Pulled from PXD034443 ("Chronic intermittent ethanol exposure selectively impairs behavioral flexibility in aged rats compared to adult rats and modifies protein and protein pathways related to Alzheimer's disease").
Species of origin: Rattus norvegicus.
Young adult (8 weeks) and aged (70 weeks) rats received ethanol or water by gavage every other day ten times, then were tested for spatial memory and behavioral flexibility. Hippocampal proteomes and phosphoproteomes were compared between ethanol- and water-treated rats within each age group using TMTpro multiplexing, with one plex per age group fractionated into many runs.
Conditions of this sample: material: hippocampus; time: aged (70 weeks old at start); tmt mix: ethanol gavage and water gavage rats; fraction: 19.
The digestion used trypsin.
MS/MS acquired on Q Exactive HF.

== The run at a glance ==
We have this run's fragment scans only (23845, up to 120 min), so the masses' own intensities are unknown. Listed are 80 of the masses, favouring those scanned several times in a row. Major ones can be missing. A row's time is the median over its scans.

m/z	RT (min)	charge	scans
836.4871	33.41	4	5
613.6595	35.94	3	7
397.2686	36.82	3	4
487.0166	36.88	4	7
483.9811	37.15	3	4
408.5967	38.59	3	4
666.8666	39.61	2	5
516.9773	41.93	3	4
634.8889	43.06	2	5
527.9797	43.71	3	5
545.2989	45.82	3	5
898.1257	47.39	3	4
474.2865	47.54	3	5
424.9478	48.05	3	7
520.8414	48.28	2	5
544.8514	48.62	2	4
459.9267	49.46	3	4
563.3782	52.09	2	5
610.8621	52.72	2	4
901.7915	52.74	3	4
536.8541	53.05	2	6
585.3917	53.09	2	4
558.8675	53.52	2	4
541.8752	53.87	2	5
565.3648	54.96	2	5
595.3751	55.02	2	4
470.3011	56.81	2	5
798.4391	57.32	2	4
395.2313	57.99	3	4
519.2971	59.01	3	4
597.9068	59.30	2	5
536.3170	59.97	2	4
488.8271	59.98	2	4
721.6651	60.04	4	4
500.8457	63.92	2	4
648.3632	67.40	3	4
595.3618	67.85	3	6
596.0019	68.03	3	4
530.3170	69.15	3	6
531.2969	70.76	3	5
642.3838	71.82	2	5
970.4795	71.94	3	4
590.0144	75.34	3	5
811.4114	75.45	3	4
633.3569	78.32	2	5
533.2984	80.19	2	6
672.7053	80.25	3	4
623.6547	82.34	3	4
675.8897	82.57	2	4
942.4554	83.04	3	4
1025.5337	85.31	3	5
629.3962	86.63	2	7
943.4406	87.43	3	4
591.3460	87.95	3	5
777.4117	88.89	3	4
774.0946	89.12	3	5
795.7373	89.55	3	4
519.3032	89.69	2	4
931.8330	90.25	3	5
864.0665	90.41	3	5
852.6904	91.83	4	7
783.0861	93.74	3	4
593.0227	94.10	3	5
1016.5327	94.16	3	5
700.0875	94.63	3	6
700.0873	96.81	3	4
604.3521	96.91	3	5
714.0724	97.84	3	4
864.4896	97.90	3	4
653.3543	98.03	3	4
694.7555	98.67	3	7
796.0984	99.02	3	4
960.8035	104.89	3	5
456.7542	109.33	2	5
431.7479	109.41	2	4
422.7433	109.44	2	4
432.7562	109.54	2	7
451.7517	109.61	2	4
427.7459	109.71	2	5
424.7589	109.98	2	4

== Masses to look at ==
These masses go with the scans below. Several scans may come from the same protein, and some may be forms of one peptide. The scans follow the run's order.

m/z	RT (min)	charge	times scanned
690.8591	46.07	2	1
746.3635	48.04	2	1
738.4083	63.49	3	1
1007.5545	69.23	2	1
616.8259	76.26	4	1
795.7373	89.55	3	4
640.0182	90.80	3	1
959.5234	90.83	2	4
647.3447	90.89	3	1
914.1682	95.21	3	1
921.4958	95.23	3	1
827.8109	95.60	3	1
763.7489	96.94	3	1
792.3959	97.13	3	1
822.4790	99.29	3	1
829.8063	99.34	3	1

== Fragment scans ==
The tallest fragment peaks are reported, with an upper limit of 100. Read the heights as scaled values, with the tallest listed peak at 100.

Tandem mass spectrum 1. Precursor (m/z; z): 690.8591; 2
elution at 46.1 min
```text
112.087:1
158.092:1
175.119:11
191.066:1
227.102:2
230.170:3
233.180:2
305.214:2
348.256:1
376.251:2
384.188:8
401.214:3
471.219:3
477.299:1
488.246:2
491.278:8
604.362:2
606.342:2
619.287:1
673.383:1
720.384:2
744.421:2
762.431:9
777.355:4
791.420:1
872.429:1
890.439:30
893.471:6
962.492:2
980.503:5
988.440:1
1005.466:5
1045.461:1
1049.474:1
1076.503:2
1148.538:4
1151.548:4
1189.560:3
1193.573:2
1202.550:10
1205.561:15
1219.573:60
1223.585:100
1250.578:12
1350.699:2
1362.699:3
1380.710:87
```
Matched peaks:
175.119 y1 +R
401.214 y3 +PE
488.246 y4 +S
619.287 y5 +M
777.355 y7 +SA
890.439 y8 +L
1005.466 y9 +D
376.251 b1 +(+304.21)-A
491.278 b2 +D
604.362 b3 +L
762.431 b5 +SA
893.471 b6 +M
980.503 b7 +S
158.092 y1-NH3
384.188 y3-NH3
471.219 y4-NH3
872.429 y8-H2O
988.440 y9-NH3
673.383 b4-H2O
744.421 b5-H2O
962.492 b7-H2O
348.256 a1
1380.710 prec
112.087 imm R-NH3
305.214 intact tag
Hits:
1. (+304.21)-ADLSAMSPER [0.99]
From: Serpin family B member 9 (Serpinb9, A0A8I6A0T8)

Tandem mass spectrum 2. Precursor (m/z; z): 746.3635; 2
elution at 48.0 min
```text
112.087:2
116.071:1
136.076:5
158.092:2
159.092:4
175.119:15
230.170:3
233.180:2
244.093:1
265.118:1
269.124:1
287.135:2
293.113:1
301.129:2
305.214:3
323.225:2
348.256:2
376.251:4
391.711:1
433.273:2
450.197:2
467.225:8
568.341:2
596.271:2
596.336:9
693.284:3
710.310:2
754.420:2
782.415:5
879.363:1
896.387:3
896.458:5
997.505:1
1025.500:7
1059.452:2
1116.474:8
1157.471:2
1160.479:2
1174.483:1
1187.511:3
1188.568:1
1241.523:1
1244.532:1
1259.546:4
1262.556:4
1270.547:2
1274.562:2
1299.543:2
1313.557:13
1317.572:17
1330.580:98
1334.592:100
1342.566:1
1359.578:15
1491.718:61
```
Matched peaks:
175.119 y1 +R
467.225 y3 +YE
596.271 y4 +E
710.310 y5 +N
896.387 y6 +W
1059.452 y7 +Y
1116.474 y8 +G
376.251 b1 +(+304.21)-A
433.273 b2 +G
596.336 b3 +Y
782.415 b4 +W
896.458 b5 +N
1025.500 b6 +E
1188.568 b7 +Y
158.092 y1-NH3
287.135 y2-NH3
450.197 y3-NH3
693.284 y5-NH3
879.363 y6-NH3
348.256 a1
568.341 a3
754.420 a4
997.505 a6
1491.718 prec
112.087 imm R-NH3
136.076 imm Y
159.092 imm W
305.214 intact tag
Hits:
1. (+304.21)-AGYWNEYER [0.99]
From: Glutamate receptor 3 (Gria3, P19492)

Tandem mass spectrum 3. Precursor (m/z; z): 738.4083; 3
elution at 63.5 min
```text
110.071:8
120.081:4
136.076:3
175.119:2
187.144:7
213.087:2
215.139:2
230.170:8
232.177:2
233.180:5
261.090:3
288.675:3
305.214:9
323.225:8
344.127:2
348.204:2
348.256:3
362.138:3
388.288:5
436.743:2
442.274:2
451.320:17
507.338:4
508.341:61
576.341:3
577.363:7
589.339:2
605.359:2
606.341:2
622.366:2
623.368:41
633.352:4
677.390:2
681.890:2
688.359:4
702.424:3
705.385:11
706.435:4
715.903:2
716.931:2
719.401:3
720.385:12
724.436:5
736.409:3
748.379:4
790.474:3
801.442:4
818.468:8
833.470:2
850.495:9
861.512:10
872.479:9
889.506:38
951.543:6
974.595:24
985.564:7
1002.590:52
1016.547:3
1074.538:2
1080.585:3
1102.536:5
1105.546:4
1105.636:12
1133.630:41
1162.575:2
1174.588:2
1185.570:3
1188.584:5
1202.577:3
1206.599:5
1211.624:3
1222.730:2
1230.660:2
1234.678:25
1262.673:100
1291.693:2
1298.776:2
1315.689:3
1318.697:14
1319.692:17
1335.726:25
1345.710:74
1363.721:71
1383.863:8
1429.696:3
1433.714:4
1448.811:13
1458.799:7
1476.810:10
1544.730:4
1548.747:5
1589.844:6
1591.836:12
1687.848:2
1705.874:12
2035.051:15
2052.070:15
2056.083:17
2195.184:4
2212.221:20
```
Matched peaks:
451.320 y1 +K(+304.21)
508.341 y2 +G
623.368 y3 +N(+0.98)
850.495 y5 +IN
951.543 y6 +T
1080.585 y7 +E
1211.624 y8 +M
576.341 b2 +(+304.21)-RD
288.675 b2²⁺
705.385 b3 +E
818.468 b4 +I
889.506 b5 +A
1002.590 b6 +I
1133.630 b7 +M
1262.673 b8 +E
1363.721 b9 +T
1476.810 b10 +I
1705.874 b12 +NN(+0.98)
605.359 y3-H2O
606.341 y3-NH3
719.401 y4-H2O
720.385 y4-NH3
833.470 y5-NH3
688.359 b3-NH3
801.442 b4-NH3
872.479 b5-NH3
436.743 b5-NH3²⁺
985.564 b6-NH3
1345.710 b9-H2O
1458.799 b10-H2O
677.390 a3
790.474 a4
861.512 a5
974.595 a6
1105.636 a7
1234.678 a8
1335.726 a9
1448.811 a10
187.144 int(TI-CO)
215.139 int(TI)
261.090 int(ME)
344.127 int(MET-H2O)
362.138 int(MET)
305.214 intact tag
Hits:
1. (+304.21)-RDEIAIMETINN(+0.98)GK(+304.21) [0.99]
From: 4-trimethylaminobutyraldehyde dehydrogenase (Aldh9a1, Q9JLJ3)

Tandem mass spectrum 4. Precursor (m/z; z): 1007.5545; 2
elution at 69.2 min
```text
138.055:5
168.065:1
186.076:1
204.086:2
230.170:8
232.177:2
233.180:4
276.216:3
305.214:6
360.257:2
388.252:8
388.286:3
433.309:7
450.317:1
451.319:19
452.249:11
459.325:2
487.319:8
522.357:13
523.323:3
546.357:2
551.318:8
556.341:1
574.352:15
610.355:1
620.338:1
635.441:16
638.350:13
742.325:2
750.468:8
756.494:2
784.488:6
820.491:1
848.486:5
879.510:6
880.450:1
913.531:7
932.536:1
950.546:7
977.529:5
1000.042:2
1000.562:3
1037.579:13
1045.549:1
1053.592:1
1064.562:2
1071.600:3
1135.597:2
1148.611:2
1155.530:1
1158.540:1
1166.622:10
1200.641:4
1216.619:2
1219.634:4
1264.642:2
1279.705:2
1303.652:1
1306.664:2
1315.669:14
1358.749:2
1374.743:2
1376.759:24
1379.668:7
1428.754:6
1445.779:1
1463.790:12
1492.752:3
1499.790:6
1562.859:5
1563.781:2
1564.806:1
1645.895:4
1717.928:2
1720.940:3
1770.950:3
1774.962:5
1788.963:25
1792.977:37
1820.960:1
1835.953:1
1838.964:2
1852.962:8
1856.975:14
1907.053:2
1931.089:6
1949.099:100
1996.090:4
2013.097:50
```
Matched peaks:
451.319 y1 +K(+304.21)
522.357 y2 +A
635.441 y3 +L
750.468 y4 +D
879.510 y5 +E
950.546 y6 +A
1037.579 y7 +S
1166.622 y8 +E
1279.705 y9 +I
1376.759 y10 +P
1463.790 y11 +S
1562.859 y12 +V
452.249 b1 +(+304.21)-M(+15.99)
551.318 b2 +V
638.350 b3 +S
848.486 b5 +PI
977.529 b6 +E
1064.562 b7 +S
1135.597 b8 +A
1264.642 b9 +E
1379.668 b10 +D
1492.752 b11 +L
1563.781 b12 +A
433.309 y1-H2O
932.536 y6-H2O
1148.611 y8-H2O
1358.749 y10-H2O
1445.779 y11-H2O
487.319 b2-CH4SO
574.352 b3-CH4SO
620.338 b3-H2O
784.488 b5-CH4SO
913.531 b6-CH4SO
1000.562 b7-CH4SO
1071.600 b8-CH4SO
1200.641 b9-CH4SO
1315.669 b10-CH4SO
1428.754 b11-CH4SO
1499.790 b12-CH4SO
523.323 a2
610.355 a3
820.491 a5
305.214 intact tag
Hits:
1. (+304.21)-M(+15.99)VSPIESAEDLAK(+304.21) [0.99]
From: Glutamate receptor 3 (Gria3, P19492) (or a close relative)

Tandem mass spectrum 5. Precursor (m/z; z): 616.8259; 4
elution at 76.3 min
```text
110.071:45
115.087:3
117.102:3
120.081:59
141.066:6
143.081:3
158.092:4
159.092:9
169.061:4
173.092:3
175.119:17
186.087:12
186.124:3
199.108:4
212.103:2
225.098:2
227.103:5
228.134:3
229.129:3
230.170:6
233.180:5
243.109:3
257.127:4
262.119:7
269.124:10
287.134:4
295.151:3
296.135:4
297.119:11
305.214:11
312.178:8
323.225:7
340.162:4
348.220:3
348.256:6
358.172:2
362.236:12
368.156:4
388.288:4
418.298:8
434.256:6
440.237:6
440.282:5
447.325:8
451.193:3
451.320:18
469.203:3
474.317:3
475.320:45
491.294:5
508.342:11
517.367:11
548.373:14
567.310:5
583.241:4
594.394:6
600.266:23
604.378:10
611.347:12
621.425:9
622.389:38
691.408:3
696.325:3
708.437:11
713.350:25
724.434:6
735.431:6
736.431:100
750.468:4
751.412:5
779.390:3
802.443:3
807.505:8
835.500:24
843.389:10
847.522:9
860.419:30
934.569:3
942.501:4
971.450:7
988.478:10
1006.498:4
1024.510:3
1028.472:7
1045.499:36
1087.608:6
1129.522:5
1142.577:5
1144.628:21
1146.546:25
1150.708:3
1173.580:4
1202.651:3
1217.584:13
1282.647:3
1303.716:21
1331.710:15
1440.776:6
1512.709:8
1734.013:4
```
Matched peaks:
175.119 y1 +R
312.178 y2 +H
440.237 y3 +Q
600.266 y4 +C(+57.02)
713.350 y5 +L
860.419 y6 +F
988.478 y7 +Q
1045.499 y8 +G
1146.546 y9 +T
1217.584 y10 +A
362.236 b1 +(+304.21)-G
475.320 b2 +L
622.389 b3 +F
736.431 b4 +N
835.500 b5 +V
934.569 b6 +V
158.092 y1-NH3
295.151 y2-NH3
583.241 y4-NH3
696.325 y5-NH3
843.389 y6-NH3
971.450 y7-NH3
1028.472 y8-NH3
1129.522 y9-NH3
1512.709 y14-H2O
604.378 b3-H2O
447.325 a2
594.394 a3
708.437 a4
807.505 a5
115.087 int(AA-CO)
143.081 int(AA)
173.092 int(AT)
186.087 int(QG)
228.134 int(VQ)
243.109 int(QGG)
262.119 int(FN)
269.124 int(TGQ-H2O)
287.134 int(TGQ)
358.172 int(ATGQ)
110.071 imm H
120.081 imm F
305.214 intact tag
Hits:
1. (+304.21)-GLFNVVQGGAATGQFLC(+57.02)QHR [0.99]
From: 4-trimethylaminobutyraldehyde dehydrogenase (Aldh9a1, Q9JLJ3)

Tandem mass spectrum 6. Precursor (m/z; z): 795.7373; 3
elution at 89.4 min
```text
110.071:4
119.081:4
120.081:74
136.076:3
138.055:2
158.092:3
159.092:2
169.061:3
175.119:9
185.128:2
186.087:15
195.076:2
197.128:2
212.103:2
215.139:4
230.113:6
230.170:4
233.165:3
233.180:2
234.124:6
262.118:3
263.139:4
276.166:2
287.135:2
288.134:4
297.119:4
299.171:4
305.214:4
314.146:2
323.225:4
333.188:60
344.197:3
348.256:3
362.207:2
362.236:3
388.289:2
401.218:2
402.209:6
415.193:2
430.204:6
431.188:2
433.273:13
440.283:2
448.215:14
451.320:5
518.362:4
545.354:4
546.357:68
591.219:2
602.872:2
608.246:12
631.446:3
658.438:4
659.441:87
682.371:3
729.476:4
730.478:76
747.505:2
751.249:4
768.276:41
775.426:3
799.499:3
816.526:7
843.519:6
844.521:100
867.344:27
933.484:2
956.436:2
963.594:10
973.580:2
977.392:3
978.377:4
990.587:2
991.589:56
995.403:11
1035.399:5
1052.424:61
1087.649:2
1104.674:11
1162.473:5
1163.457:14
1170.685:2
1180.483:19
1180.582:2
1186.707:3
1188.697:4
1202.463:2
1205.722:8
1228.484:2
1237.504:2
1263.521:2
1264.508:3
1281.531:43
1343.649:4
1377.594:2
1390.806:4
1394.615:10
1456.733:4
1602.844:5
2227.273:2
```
Matched peaks:
175.119 y1 +R
276.166 y2 +T
333.188 y3 +G
448.215 y4 +N(+0.98)
608.246 y5 +C(+57.02)
768.276 y6 +C(+57.02)
867.344 y7 +V
995.403 y8 +Q
1052.424 y9 +G
1180.483 y10 +Q
1281.531 y11 +T
1394.615 y12 +L
362.236 b1 +(+304.21)-G
433.273 b2 +A
546.357 b3 +L
659.441 b4 +L
730.478 b5 +A
844.521 b6 +N
991.589 b7 +F
1104.674 b8 +L
1205.722 b9 +T
1390.806 b11 +QG
158.092 y1-NH3
430.204 y4-H2O
431.188 y4-NH3
591.219 y5-NH3
751.249 y6-NH3
977.392 y8-H2O
978.377 y8-NH3
1035.399 y9-NH3
1162.473 y10-H2O
1163.457 y10-NH3
1263.521 y11-H2O
1264.508 y11-NH3
1377.594 y12-NH3
973.580 b7-H2O
1087.649 b8-NH3
1188.697 b9-NH3
518.362 a3
631.446 a4
816.526 a6
963.594 a7
185.128 int(AL)
186.087 int(AN)
197.128 int(LT-H2O)
212.103 int(TQ-H2O)
215.139 int(LT)
230.113 int(TQ)
234.124 int(NF-CO)
262.118 int(NF)
287.135 int(TQG)
299.171 int(LAN)
314.146 int(QGQ)
344.197 int(FLT-H2O)
362.207 int(FLT)
415.193 int(TQGQ)
120.081 imm F
305.214 intact tag
Hits:
1. (+304.21)-GALLANFLTQGQVC(+57.02)C(+57.02)N(+0.98)GTR [0.99]
From: 4-trimethylaminobutyraldehyde dehydrogenase (Aldh9a1, Q9JLJ3)

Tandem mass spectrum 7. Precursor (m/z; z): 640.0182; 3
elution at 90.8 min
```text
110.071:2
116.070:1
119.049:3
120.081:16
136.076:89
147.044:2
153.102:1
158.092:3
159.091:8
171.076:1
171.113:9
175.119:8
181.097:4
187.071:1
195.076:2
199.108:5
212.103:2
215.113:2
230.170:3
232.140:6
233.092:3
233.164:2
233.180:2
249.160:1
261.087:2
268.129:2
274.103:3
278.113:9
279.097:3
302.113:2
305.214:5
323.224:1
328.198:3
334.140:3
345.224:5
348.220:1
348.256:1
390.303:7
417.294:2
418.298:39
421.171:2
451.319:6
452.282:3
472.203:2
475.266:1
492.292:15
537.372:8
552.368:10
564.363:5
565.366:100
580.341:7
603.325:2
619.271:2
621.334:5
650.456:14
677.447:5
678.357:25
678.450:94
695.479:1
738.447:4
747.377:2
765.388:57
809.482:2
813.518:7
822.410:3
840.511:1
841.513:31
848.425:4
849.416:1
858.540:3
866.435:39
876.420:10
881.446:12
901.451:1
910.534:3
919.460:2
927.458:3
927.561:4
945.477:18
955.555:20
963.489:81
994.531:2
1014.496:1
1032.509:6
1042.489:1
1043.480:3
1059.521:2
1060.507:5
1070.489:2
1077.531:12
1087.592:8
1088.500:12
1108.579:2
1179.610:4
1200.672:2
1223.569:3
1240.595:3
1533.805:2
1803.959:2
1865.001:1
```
Matched peaks:
175.119 y1 +R
232.140 y2 +G
345.224 y3 +L
492.292 y4 +F
621.334 y5 +E
678.357 y6 +G
765.388 y7 +S
866.435 y8 +T
963.489 y9 +P
1077.531 y10 +N
1240.595 y11 +Y
418.298 b1 +(+304.21)-L
565.366 b2 +F
678.450 b3 +I
841.513 b4 +Y
955.555 b5 +N
158.092 y1-NH3
215.113 y2-NH3
328.198 y3-NH3
475.266 y4-NH3
603.325 y5-H2O
747.377 y7-H2O
848.425 y8-H2O
849.416 y8-NH3
945.477 y9-H2O
1059.521 y10-H2O
1060.507 y10-NH3
1223.569 y11-NH3
390.303 a1
537.372 a2
650.456 a3
813.518 a4
927.561 a5
171.113 int(LG)
181.097 int(PT-H2O)
187.071 int(GE)
199.108 int(PT)
212.103 int(NP)
274.103 int(SGE)
278.113 int(YN)
334.140 int(GEF)
421.171 int(SGEF)
472.203 int(PTSGE)
619.271 int(PTSGEF)
120.081 imm F
136.076 imm Y
305.214 intact tag
Hits:
1. (+304.21)-LFIYNPTSGEFLGR [0.99]
From: Sodium/potassium-transporting ATPase subunit beta-3 (Atp1b3, Q63377)

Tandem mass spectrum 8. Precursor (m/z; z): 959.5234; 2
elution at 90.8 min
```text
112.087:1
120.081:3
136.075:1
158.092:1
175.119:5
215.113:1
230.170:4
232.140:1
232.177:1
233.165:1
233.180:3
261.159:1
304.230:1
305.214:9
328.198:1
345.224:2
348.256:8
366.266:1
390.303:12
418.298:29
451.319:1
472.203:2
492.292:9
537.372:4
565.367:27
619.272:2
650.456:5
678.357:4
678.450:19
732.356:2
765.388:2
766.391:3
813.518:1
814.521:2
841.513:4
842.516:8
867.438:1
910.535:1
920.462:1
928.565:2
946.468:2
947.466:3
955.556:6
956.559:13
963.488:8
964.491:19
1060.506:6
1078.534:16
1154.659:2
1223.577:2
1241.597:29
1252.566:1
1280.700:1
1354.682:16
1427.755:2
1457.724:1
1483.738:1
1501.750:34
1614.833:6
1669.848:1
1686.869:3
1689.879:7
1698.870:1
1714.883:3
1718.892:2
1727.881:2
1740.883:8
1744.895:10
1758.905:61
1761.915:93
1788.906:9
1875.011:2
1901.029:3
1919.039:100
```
Same neutral mass as scan 7, at another charge and at about the same time. Recurring here: scan 7's b5, y1, y2, y3, y4, y6, y7 and y9.
Matched peaks:
175.119 y1 +R
232.140 y2 +G
345.224 y3 +L
492.292 y4 +F
678.357 y6 +GE
765.388 y7 +S
963.488 y9 +PT
418.298 b1 +(+304.21)-L
565.367 b2 +F
678.450 b3 +I
841.513 b4 +Y
955.556 b5 +N
158.092 y1-NH3
215.113 y2-NH3
328.198 y3-NH3
946.468 y9-NH3
1060.506 y10-NH3
1223.577 y11-NH3
390.303 a1
537.372 a2
650.456 a3
813.518 a4
472.203 int(PTSGE)
619.272 int(PTSGEF)
112.087 imm R-NH3
120.081 imm F
136.075 imm Y
305.214 intact tag
Hits:
1. (+304.21)-LFIYNPTSGEFLGR [0.99]
From: Sodium/potassium-transporting ATPase subunit beta-3 (Atp1b3, Q63377)

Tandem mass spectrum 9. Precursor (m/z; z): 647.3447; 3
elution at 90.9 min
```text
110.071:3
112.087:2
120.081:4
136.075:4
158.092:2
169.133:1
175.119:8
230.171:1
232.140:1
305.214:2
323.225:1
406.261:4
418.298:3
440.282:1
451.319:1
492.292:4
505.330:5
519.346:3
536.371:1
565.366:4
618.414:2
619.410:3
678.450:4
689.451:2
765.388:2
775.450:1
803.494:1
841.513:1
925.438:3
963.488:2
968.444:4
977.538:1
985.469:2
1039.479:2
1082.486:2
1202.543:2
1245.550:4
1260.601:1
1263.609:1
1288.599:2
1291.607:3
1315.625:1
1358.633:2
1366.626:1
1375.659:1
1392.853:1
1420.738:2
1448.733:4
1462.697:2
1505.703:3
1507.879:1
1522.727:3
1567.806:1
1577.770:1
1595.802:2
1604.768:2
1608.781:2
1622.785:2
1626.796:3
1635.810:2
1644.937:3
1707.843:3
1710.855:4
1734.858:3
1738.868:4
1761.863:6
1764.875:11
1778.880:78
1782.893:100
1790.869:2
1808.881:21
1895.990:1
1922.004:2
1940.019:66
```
Matched peaks: nothing assigned
Hits: no reliable match

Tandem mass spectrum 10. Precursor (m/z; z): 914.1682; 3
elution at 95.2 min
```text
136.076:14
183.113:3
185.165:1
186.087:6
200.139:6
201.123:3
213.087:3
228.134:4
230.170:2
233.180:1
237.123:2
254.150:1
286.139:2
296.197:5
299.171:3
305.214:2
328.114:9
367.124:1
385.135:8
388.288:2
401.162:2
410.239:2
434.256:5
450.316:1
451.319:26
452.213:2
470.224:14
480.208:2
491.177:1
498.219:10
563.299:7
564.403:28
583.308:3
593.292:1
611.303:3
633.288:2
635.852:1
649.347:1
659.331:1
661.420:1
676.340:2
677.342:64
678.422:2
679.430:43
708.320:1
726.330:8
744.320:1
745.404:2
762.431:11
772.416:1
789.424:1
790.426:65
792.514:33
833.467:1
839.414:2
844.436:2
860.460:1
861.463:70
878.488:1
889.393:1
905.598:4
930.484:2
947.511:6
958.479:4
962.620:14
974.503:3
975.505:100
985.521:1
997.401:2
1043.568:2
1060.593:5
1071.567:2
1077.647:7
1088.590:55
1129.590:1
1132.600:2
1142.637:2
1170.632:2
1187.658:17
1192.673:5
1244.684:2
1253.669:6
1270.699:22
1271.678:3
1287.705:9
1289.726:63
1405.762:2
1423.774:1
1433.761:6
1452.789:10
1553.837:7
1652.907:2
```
Matched peaks:
451.319 y1 +K(+304.21)
564.403 y2 +L
679.430 y3 +D
792.514 y4 +I
905.598 y5 +L
962.620 y6 +G
1077.647 y7 +D
1192.673 y8 +D
1289.726 y9 +P
1452.789 y10 +Y
1553.837 y11 +T
1652.907 y12 +V
434.256 b1 +(+304.21)-E
563.299 b2 +E
677.342 b3 +N
790.426 b4 +I
861.463 b5 +A
975.505 b6 +N
1088.590 b7 +I
1187.658 b8 +V
661.420 y3-H2O
659.331 b3-H2O
772.416 b4-H2O
844.436 b5-NH3
958.479 b6-NH3
1071.567 b7-NH3
1170.632 b8-NH3
1270.699 b9-H2O
1271.678 b9-NH3
1433.761 b10-H2O
649.347 a3
762.431 a4
833.467 a5
947.511 a6
1060.593 a7
183.113 int(VT-H2O)
186.087 int(AN)
200.139 int(NI-CO)
201.123 int(VT)
213.087 int(PD)
228.134 int(NI)
286.139 int(DGL)
299.171 int(NIA)
328.114 int(PDD)
385.135 int(PDDG)
491.177 int(YPDD)
498.219 int(PDDGL)
611.303 int(PDDGLI)
136.076 imm Y
305.214 intact tag
Hits:
1. (+304.21)-EENIANIVTYPDDGLIDLK(+304.21) [0.99]
From: Sodium/potassium-transporting ATPase subunit beta-3 (Atp1b3, Q63377)

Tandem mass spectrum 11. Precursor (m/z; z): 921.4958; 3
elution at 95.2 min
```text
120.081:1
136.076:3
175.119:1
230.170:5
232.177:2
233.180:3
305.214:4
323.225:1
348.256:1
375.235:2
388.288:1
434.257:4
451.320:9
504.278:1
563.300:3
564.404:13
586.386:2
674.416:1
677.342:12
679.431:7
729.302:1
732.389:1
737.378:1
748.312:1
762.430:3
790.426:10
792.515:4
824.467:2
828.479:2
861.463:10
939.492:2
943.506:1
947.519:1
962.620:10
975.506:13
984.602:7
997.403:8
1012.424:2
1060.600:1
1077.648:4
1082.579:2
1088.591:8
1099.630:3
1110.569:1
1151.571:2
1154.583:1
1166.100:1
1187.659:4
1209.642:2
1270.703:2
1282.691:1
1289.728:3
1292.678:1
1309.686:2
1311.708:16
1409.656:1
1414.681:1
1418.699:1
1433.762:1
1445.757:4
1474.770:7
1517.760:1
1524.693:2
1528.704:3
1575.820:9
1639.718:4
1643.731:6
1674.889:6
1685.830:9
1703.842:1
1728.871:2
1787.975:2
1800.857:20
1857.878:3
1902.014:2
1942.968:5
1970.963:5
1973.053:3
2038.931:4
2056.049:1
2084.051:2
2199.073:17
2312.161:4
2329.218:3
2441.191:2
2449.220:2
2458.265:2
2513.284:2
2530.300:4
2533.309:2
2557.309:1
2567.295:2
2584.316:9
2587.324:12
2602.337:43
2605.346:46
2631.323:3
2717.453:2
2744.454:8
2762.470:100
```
Against scan 10, this peptide measures about 21.98 Da heavier. The peaks in common include that scan's b7, b8, y1, y2, y3, y4, y6 and y7. Moved by the same mass: that scan's y9 to 1311.708, y10 to 1474.770, y11 to 1575.820, y12 to 1674.889.
Matched peaks:
451.320 y1 +K(+304.21)
564.404 y2 +L
679.431 y3 +D
792.515 y4 +I
962.620 y6 +GL
1077.648 y7 +D
1311.708 y9 +PD(+21.98)
1474.770 y10 +Y
1575.820 y11 +T
1674.889 y12 +V
1787.975 y13 +I
1902.014 y14 +N
1973.053 y15 +A
2329.218 y18 +ENI
434.257 b1 +(+304.21)-E
563.300 b2 +E
677.342 b3 +N
790.426 b4 +I
861.463 b5 +A
975.506 b6 +N
1088.591 b7 +I
1187.659 b8 +V
1685.830 b12
1800.857 b13 +D
1857.878 b14 +G
1970.963 b15 +L
2084.051 b16 +I
2199.073 b17 +D
2312.161 b18 +L
1270.703 b9-H2O
1433.762 b10-H2O
762.430 a4
1060.600 a7
1942.968 a15
2056.049 a16
2762.470 prec
136.076 imm Y
305.214 intact tag
Hits:
1. (+304.21)-EENIANIVTYPDDGLIDLK(+304.21) with a sodium ion in place of a proton (+21.982 Da); the site is not settled [0.90]
From: Sodium/potassium-transporting ATPase subunit beta-3 (Atp1b3, Q63377)

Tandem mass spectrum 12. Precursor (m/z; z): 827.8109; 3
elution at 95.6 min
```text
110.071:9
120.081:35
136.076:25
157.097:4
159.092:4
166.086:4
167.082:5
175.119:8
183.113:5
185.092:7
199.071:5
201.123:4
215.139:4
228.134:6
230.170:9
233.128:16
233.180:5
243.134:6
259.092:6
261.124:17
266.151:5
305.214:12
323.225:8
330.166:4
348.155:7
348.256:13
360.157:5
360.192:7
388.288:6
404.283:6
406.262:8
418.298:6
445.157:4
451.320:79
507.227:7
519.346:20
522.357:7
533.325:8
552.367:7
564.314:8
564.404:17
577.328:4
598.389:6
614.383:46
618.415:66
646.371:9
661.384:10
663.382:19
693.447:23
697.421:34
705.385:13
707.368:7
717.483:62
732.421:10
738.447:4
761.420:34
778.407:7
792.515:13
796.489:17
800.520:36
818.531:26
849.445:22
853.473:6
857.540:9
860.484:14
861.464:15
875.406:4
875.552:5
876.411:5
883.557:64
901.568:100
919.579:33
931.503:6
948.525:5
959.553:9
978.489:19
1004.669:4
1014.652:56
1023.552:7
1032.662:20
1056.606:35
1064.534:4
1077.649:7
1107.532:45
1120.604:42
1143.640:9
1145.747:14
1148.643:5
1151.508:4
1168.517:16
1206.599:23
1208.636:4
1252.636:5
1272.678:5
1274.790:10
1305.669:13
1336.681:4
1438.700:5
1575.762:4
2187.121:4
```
Matched peaks:
451.320 y1 +K(+304.21)
614.383 y2 +Y
761.420 y3 +M(+15.99)
860.484 y4 +V
1023.552 y5 +Y
1120.604 y6 +P
1336.681 y8 +ES
406.262 b1 +(+304.21)-T
519.346 b2 +I
618.415 b3 +V
717.483 b4 +V
818.531 b5 +T
919.579 b6 +T
1032.662 b7 +I
1145.747 b8 +L
1274.790 b9 +E
697.421 y3-CH4SO
796.489 y4-CH4SO
959.553 y5-CH4SO
1056.606 y6-CH4SO
1143.640 y7-CH4SO
1272.678 y8-CH4SO
800.520 b5-H2O
901.568 b6-H2O
1014.652 b7-H2O
1004.669 a7
157.097 int(SP-CO)
167.082 int(SP-H2O)
183.113 int(VT-H2O)
185.092 int(SP)
201.123 int(VT)
215.139 int(TI)
233.128 int(PY-CO)
243.134 int(LE)
261.124 int(PY)
330.166 int(LES)
348.155 int(SPY)
360.192 int(PYV)
507.227 int(PYVM(+15.99))
136.076 imm Y
305.214 intact tag
Hits:
1. (+304.21)-TIVVTTILESPYVM(+15.99)YK(+304.21) [0.99]
From: Glutamate receptor 3 (Gria3, P19492)

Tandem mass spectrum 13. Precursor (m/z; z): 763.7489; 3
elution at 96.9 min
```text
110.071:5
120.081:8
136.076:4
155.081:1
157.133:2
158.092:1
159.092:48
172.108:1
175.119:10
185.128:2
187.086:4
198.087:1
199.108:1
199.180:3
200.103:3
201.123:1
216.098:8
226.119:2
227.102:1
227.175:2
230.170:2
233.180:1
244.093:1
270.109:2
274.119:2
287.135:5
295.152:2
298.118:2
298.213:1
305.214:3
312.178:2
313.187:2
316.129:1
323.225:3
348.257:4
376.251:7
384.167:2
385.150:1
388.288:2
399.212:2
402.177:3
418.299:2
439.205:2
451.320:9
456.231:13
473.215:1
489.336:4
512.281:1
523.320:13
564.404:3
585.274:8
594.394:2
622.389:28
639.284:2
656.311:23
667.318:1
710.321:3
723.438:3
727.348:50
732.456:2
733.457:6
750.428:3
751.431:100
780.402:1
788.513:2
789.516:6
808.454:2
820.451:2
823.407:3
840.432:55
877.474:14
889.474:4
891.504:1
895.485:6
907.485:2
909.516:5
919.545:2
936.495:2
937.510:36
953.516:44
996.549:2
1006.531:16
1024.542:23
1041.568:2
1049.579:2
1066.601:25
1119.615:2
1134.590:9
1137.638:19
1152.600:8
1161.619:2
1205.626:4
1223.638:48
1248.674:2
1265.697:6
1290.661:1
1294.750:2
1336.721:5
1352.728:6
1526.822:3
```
Matched peaks:
175.119 y1 +R
312.178 y2 +H
399.212 y3 +S
456.231 y4 +G
585.274 y5 +E
656.311 y6 +A
727.348 y7 +A
840.432 y8 +L
953.516 y9 +L
1066.601 y10 +L
1137.638 y11 +A
1265.697 y12 +Q
1352.728 y13 +S
376.251 b1 +(+304.21)-A
523.320 b2 +F
622.389 b3 +V
751.431 b4 +E
937.510 b5 +W
1024.542 b6 +S
1152.600 b7 +Q
1223.638 b8 +A
1336.721 b9 +L
158.092 y1-NH3
295.152 y2-NH3
439.205 y4-NH3
639.284 y6-NH3
710.321 y7-NH3
823.407 y8-NH3
936.495 y9-NH3
1049.579 y10-NH3
1248.674 y12-NH3
1006.531 b6-H2O
1134.590 b7-H2O
1205.626 b8-H2O
348.257 a1
594.394 a3
723.438 a4
909.516 a5
996.549 a6
157.133 int(AL-CO)
172.108 int(QA-CO)
185.128 int(AL)
198.087 int(SQ-H2O)
199.180 int(LL-CO)
200.103 int(QA)
216.098 int(SQ)
227.175 int(LL)
274.119 int(WS)
287.135 int(SQA)
298.118 int(EW-H2O)
298.213 int(ALL)
313.187 int(QAL)
316.129 int(EW)
384.167 int(WSQ-H2O)
402.177 int(WSQ)
473.215 int(WSQA)
110.071 imm H
120.081 imm F
159.092 imm W
305.214 intact tag
Hits:
1. (+304.21)-AFVEWSQALLLAAEGSHR [0.99]
From: Isoform 2 of Elongation factor 1-delta (Eef1d, Q68FR9-2) (or a close relative)

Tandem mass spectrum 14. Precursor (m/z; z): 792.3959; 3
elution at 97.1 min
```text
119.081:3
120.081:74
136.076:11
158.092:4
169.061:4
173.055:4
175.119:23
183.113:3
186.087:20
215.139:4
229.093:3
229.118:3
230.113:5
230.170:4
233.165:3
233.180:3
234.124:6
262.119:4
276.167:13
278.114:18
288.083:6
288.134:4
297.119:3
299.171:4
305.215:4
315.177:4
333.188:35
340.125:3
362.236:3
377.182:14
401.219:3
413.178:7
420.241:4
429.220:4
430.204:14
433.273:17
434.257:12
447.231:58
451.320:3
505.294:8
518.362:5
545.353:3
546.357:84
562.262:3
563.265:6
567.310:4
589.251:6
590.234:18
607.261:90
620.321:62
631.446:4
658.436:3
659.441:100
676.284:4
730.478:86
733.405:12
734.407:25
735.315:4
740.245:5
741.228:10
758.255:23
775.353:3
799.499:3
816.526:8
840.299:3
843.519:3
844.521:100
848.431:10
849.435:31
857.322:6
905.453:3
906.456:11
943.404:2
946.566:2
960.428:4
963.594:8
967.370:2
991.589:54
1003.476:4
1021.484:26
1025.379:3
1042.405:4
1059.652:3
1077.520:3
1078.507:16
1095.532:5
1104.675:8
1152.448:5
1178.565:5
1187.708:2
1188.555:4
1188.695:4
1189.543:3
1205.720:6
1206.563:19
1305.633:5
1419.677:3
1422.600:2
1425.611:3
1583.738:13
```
Against scan 6, the neutral mass is about 10.02 Da lighter. Recurring here: that scan's b5, b6, b7, b8, b9, y1, y2 and y3. Shifted by that mass: scan 6's y6 to 758.255, y7 to 857.322, y9 to 1042.405.
Matched peaks:
175.119 y1 +R
276.167 y2 +T
333.188 y3 +G
447.231 y4 +N
607.261 y5 +C(+57.02)
758.255 y6 +C(+47.98)
857.322 y7 +V
1042.405 y9 +GQ
362.236 b1 +(+304.21)-G
433.273 b2 +A
546.357 b3 +L
659.441 b4 +L
730.478 b5 +A
844.521 b6 +N
991.589 b7 +F
1104.675 b8 +L
1205.720 b9 +T
158.092 y1-NH3
315.177 y3-H2O
429.220 y4-H2O
430.204 y4-NH3
589.251 y5-H2O
590.234 y5-NH3
740.245 y6-H2O
741.228 y6-NH3
840.299 y7-NH3
967.370 y8-H2O
1025.379 y9-NH3
1152.448 y10-H2O
1187.708 b9-H2O
1188.695 b9-NH3
518.362 a3
631.446 a4
816.526 a6
963.594 a7
186.087 int(AN)
215.139 int(LT)
230.113 int(TQ)
234.124 int(NF-CO)
262.119 int(NF)
299.171 int(LAN)
120.081 imm F
305.215 intact tag
Hits:
1. (+304.21)-GALLANFLTQGQVC(+47.98)C(+57.02)NGTR [0.90]
From: 4-trimethylaminobutyraldehyde dehydrogenase (Aldh9a1, Q9JLJ3)

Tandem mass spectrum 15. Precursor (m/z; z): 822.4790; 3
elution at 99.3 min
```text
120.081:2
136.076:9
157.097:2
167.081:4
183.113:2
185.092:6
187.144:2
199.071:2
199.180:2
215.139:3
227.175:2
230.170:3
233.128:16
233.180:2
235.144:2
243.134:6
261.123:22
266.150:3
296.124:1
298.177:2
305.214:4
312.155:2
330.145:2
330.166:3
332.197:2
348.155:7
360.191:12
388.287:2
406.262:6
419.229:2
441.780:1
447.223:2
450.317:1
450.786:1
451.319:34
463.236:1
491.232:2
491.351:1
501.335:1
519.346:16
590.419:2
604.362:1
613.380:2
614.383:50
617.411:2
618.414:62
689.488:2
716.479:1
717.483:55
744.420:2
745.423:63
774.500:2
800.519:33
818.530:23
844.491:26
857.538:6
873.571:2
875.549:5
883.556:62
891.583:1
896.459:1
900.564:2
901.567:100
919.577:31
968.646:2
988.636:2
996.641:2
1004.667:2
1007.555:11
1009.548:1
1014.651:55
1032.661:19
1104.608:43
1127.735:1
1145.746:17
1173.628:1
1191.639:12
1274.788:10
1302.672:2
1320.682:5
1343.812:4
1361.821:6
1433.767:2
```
Against scan 12, this peptide measures about 16.00 Da lighter. Shared peaks include that scan's b4, b5, b6, b7, b8, b9, y1 and y2. Shifted by that mass: that scan's y3 to 745.423, y4 to 844.491, y5 to 1007.555, y6 to 1104.608, y8 to 1320.682.
Matched peaks:
451.319 y1 +K(+304.21)
614.383 y2 +Y
745.423 y3 +M
844.491 y4 +V
1007.555 y5 +Y
1104.608 y6 +P
1191.639 y7 +S
1320.682 y8 +E
1433.767 y9 +L
406.262 b1 +(+304.21)-T
519.346 b2 +I
618.414 b3 +V
717.483 b4 +V
818.530 b5 +T
919.577 b6 +T
1032.661 b7 +I
1145.746 b8 +L
1274.788 b9 +E
1361.821 b10 +S
1173.628 y7-H2O
1302.672 y8-H2O
501.335 b2-H2O
800.519 b5-H2O
901.567 b6-H2O
1014.651 b7-H2O
1127.735 b8-H2O
1343.812 b10-H2O
491.351 a2
590.419 a3
689.488 a4
891.583 a6
1004.667 a7
157.097 int(SP-CO)
167.081 int(SP-H2O)
185.092 int(SP)
187.144 int(TI-CO)
199.180 int(IL-CO)
215.139 int(TI)
227.175 int(IL)
233.128 int(PY-CO)
243.134 int(LE)
261.123 int(PY)
312.155 int(LES-H2O)
330.145 int(SPY-H2O)
330.166 int(LES)
348.155 int(SPY)
360.191 int(PYV)
447.223 int(SPYV)
491.232 int(PYVM)
136.076 imm Y
305.214 intact tag
Hits:
1. (+304.21)-TIVVTTILESPYVMYK(+304.21) [0.99]
From: Glutamate receptor 3 (Gria3, P19492)

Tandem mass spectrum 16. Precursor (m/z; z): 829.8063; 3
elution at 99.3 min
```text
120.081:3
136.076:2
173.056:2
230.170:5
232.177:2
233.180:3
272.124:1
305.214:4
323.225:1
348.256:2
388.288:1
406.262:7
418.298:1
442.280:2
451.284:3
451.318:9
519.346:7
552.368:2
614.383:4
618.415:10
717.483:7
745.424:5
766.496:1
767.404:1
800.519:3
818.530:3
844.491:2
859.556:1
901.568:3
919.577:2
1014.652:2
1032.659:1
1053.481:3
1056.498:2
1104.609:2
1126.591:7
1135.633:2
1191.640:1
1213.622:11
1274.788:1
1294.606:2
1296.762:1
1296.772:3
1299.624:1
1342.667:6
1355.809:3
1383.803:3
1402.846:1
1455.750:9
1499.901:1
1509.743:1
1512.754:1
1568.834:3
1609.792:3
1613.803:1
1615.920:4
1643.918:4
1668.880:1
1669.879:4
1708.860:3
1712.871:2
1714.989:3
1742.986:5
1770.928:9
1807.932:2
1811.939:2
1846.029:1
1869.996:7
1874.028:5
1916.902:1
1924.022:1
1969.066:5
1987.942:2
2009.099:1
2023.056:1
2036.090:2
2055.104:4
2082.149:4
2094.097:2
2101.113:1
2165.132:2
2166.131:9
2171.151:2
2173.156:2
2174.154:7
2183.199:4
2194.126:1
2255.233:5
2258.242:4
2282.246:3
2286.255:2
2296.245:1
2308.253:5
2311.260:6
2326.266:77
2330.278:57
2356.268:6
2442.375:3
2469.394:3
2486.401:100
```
Relative to scan 15, this peptide measures about 21.98 Da heavier. Shared peaks include scan 15's b6, b7, y1, y2, y3, y4, y6 and y7. Shifted by that mass: scan 15's b9 to 1296.772, b10 to 1383.803, y8 to 1342.667, y9 to 1455.750.
Matched peaks:
451.318 y1 +K(+304.21)
614.383 y2 +Y
745.424 y3 +M
844.491 y4 +V
1104.609 y6 +PY
1191.640 y7 +S
1342.667 y8 +E(+21.98)
1455.750 y9 +L
1568.834 y10 +I
1669.879 y11 +T
1770.928 y12 +T
1869.996 y13 +V
1969.066 y14 +V
2082.149 y15 +I
406.262 b1 +(+304.21)-T
519.346 b2 +I
618.415 b3 +V
717.483 b4 +V
818.530 b5 +T
919.577 b6 +T
1032.659 b7 +I
1296.772 b9 +LE(+21.98)
1383.803 b10 +S
1643.918 b12 +PY
1742.986 b13 +V
1874.028 b14 +M
800.519 b5-H2O
901.568 b6-H2O
1014.652 b7-H2O
1355.809 a10
1615.920 a12
1714.989 a13
1846.029 a14
136.076 imm Y
305.214 intact tag
Hits:
1. (+304.21)-TIVVTTILESPYVMYK(+304.21) and a sodium ion in place of a proton (+21.982 Da), position not fixed by the fragments [0.90]
From: Glutamate receptor 3 (Gria3, P19492)

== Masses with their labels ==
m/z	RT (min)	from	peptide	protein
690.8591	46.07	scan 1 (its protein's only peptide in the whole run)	(+304.21)-ADLSAMSPER	Serpinb9 (rests on one peptide)
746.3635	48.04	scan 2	(+304.21)-AGYWNEYER	Gria3
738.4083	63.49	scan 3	(+304.21)-RDEIAIMETINN(+0.98)GK(+304.21)	Aldh9a1
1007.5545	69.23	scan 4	(+304.21)-M(+15.99)VSPIESAEDLAK(+304.21)	Gria3 (or a close relative)
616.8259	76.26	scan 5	(+304.21)-GLFNVVQGGAATGQFLC(+57.02)QHR	Aldh9a1
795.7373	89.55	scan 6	(+304.21)-GALLANFLTQGQVC(+57.02)C(+57.02)N(+0.98)GTR	Aldh9a1
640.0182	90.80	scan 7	(+304.21)-LFIYNPTSGEFLGR	Atp1b3
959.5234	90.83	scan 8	(+304.21)-LFIYNPTSGEFLGR	Atp1b3
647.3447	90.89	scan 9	unassigned	-
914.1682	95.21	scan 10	(+304.21)-EENIANIVTYPDDGLIDLK(+304.21)	Atp1b3
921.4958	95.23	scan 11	(+304.21)-EENIANIVTYPDDGLIDLK(+304.21), carrying a sodium ion in place of a proton (+21.982 Da) at an undetermined site	Atp1b3
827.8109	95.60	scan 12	(+304.21)-TIVVTTILESPYVM(+15.99)YK(+304.21)	Gria3
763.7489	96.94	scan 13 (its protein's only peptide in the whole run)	(+304.21)-AFVEWSQALLLAAEGSHR	Eef1d (or a close relative) (rests on one peptide)
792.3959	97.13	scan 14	(+304.21)-GALLANFLTQGQVC(+47.98)C(+57.02)NGTR	Aldh9a1
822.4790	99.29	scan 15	(+304.21)-TIVVTTILESPYVMYK(+304.21)	Gria3
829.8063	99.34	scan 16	(+304.21)-TIVVTTILESPYVMYK(+304.21) and a sodium ion in place of a proton (+21.982 Da), position not fixed by the fragments	Gria3

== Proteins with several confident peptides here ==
- Scans 2, 4, 12, 15 and 16: 3 peptides of Glutamate receptor 3 (Gria3, P19492). These scans cover residues 390-398, 418-433 and 655-667 of its 888 residues. 1 of the peptides could also come from a close relative.
- Scans 3, 5, 6 and 14: 3 peptides of 4-trimethylaminobutyraldehyde dehydrogenase (Aldh9a1, Q9JLJ3). These scans cover residues 88-101, 204-223 and 275-293 of its 494 residues.
- Scans 7, 8, 10 and 11: 2 peptides of Sodium/potassium-transporting ATPase subunit beta-3 (Atp1b3, Q63377). These scans cover residues 18-31 and 195-213 of its 279 residues.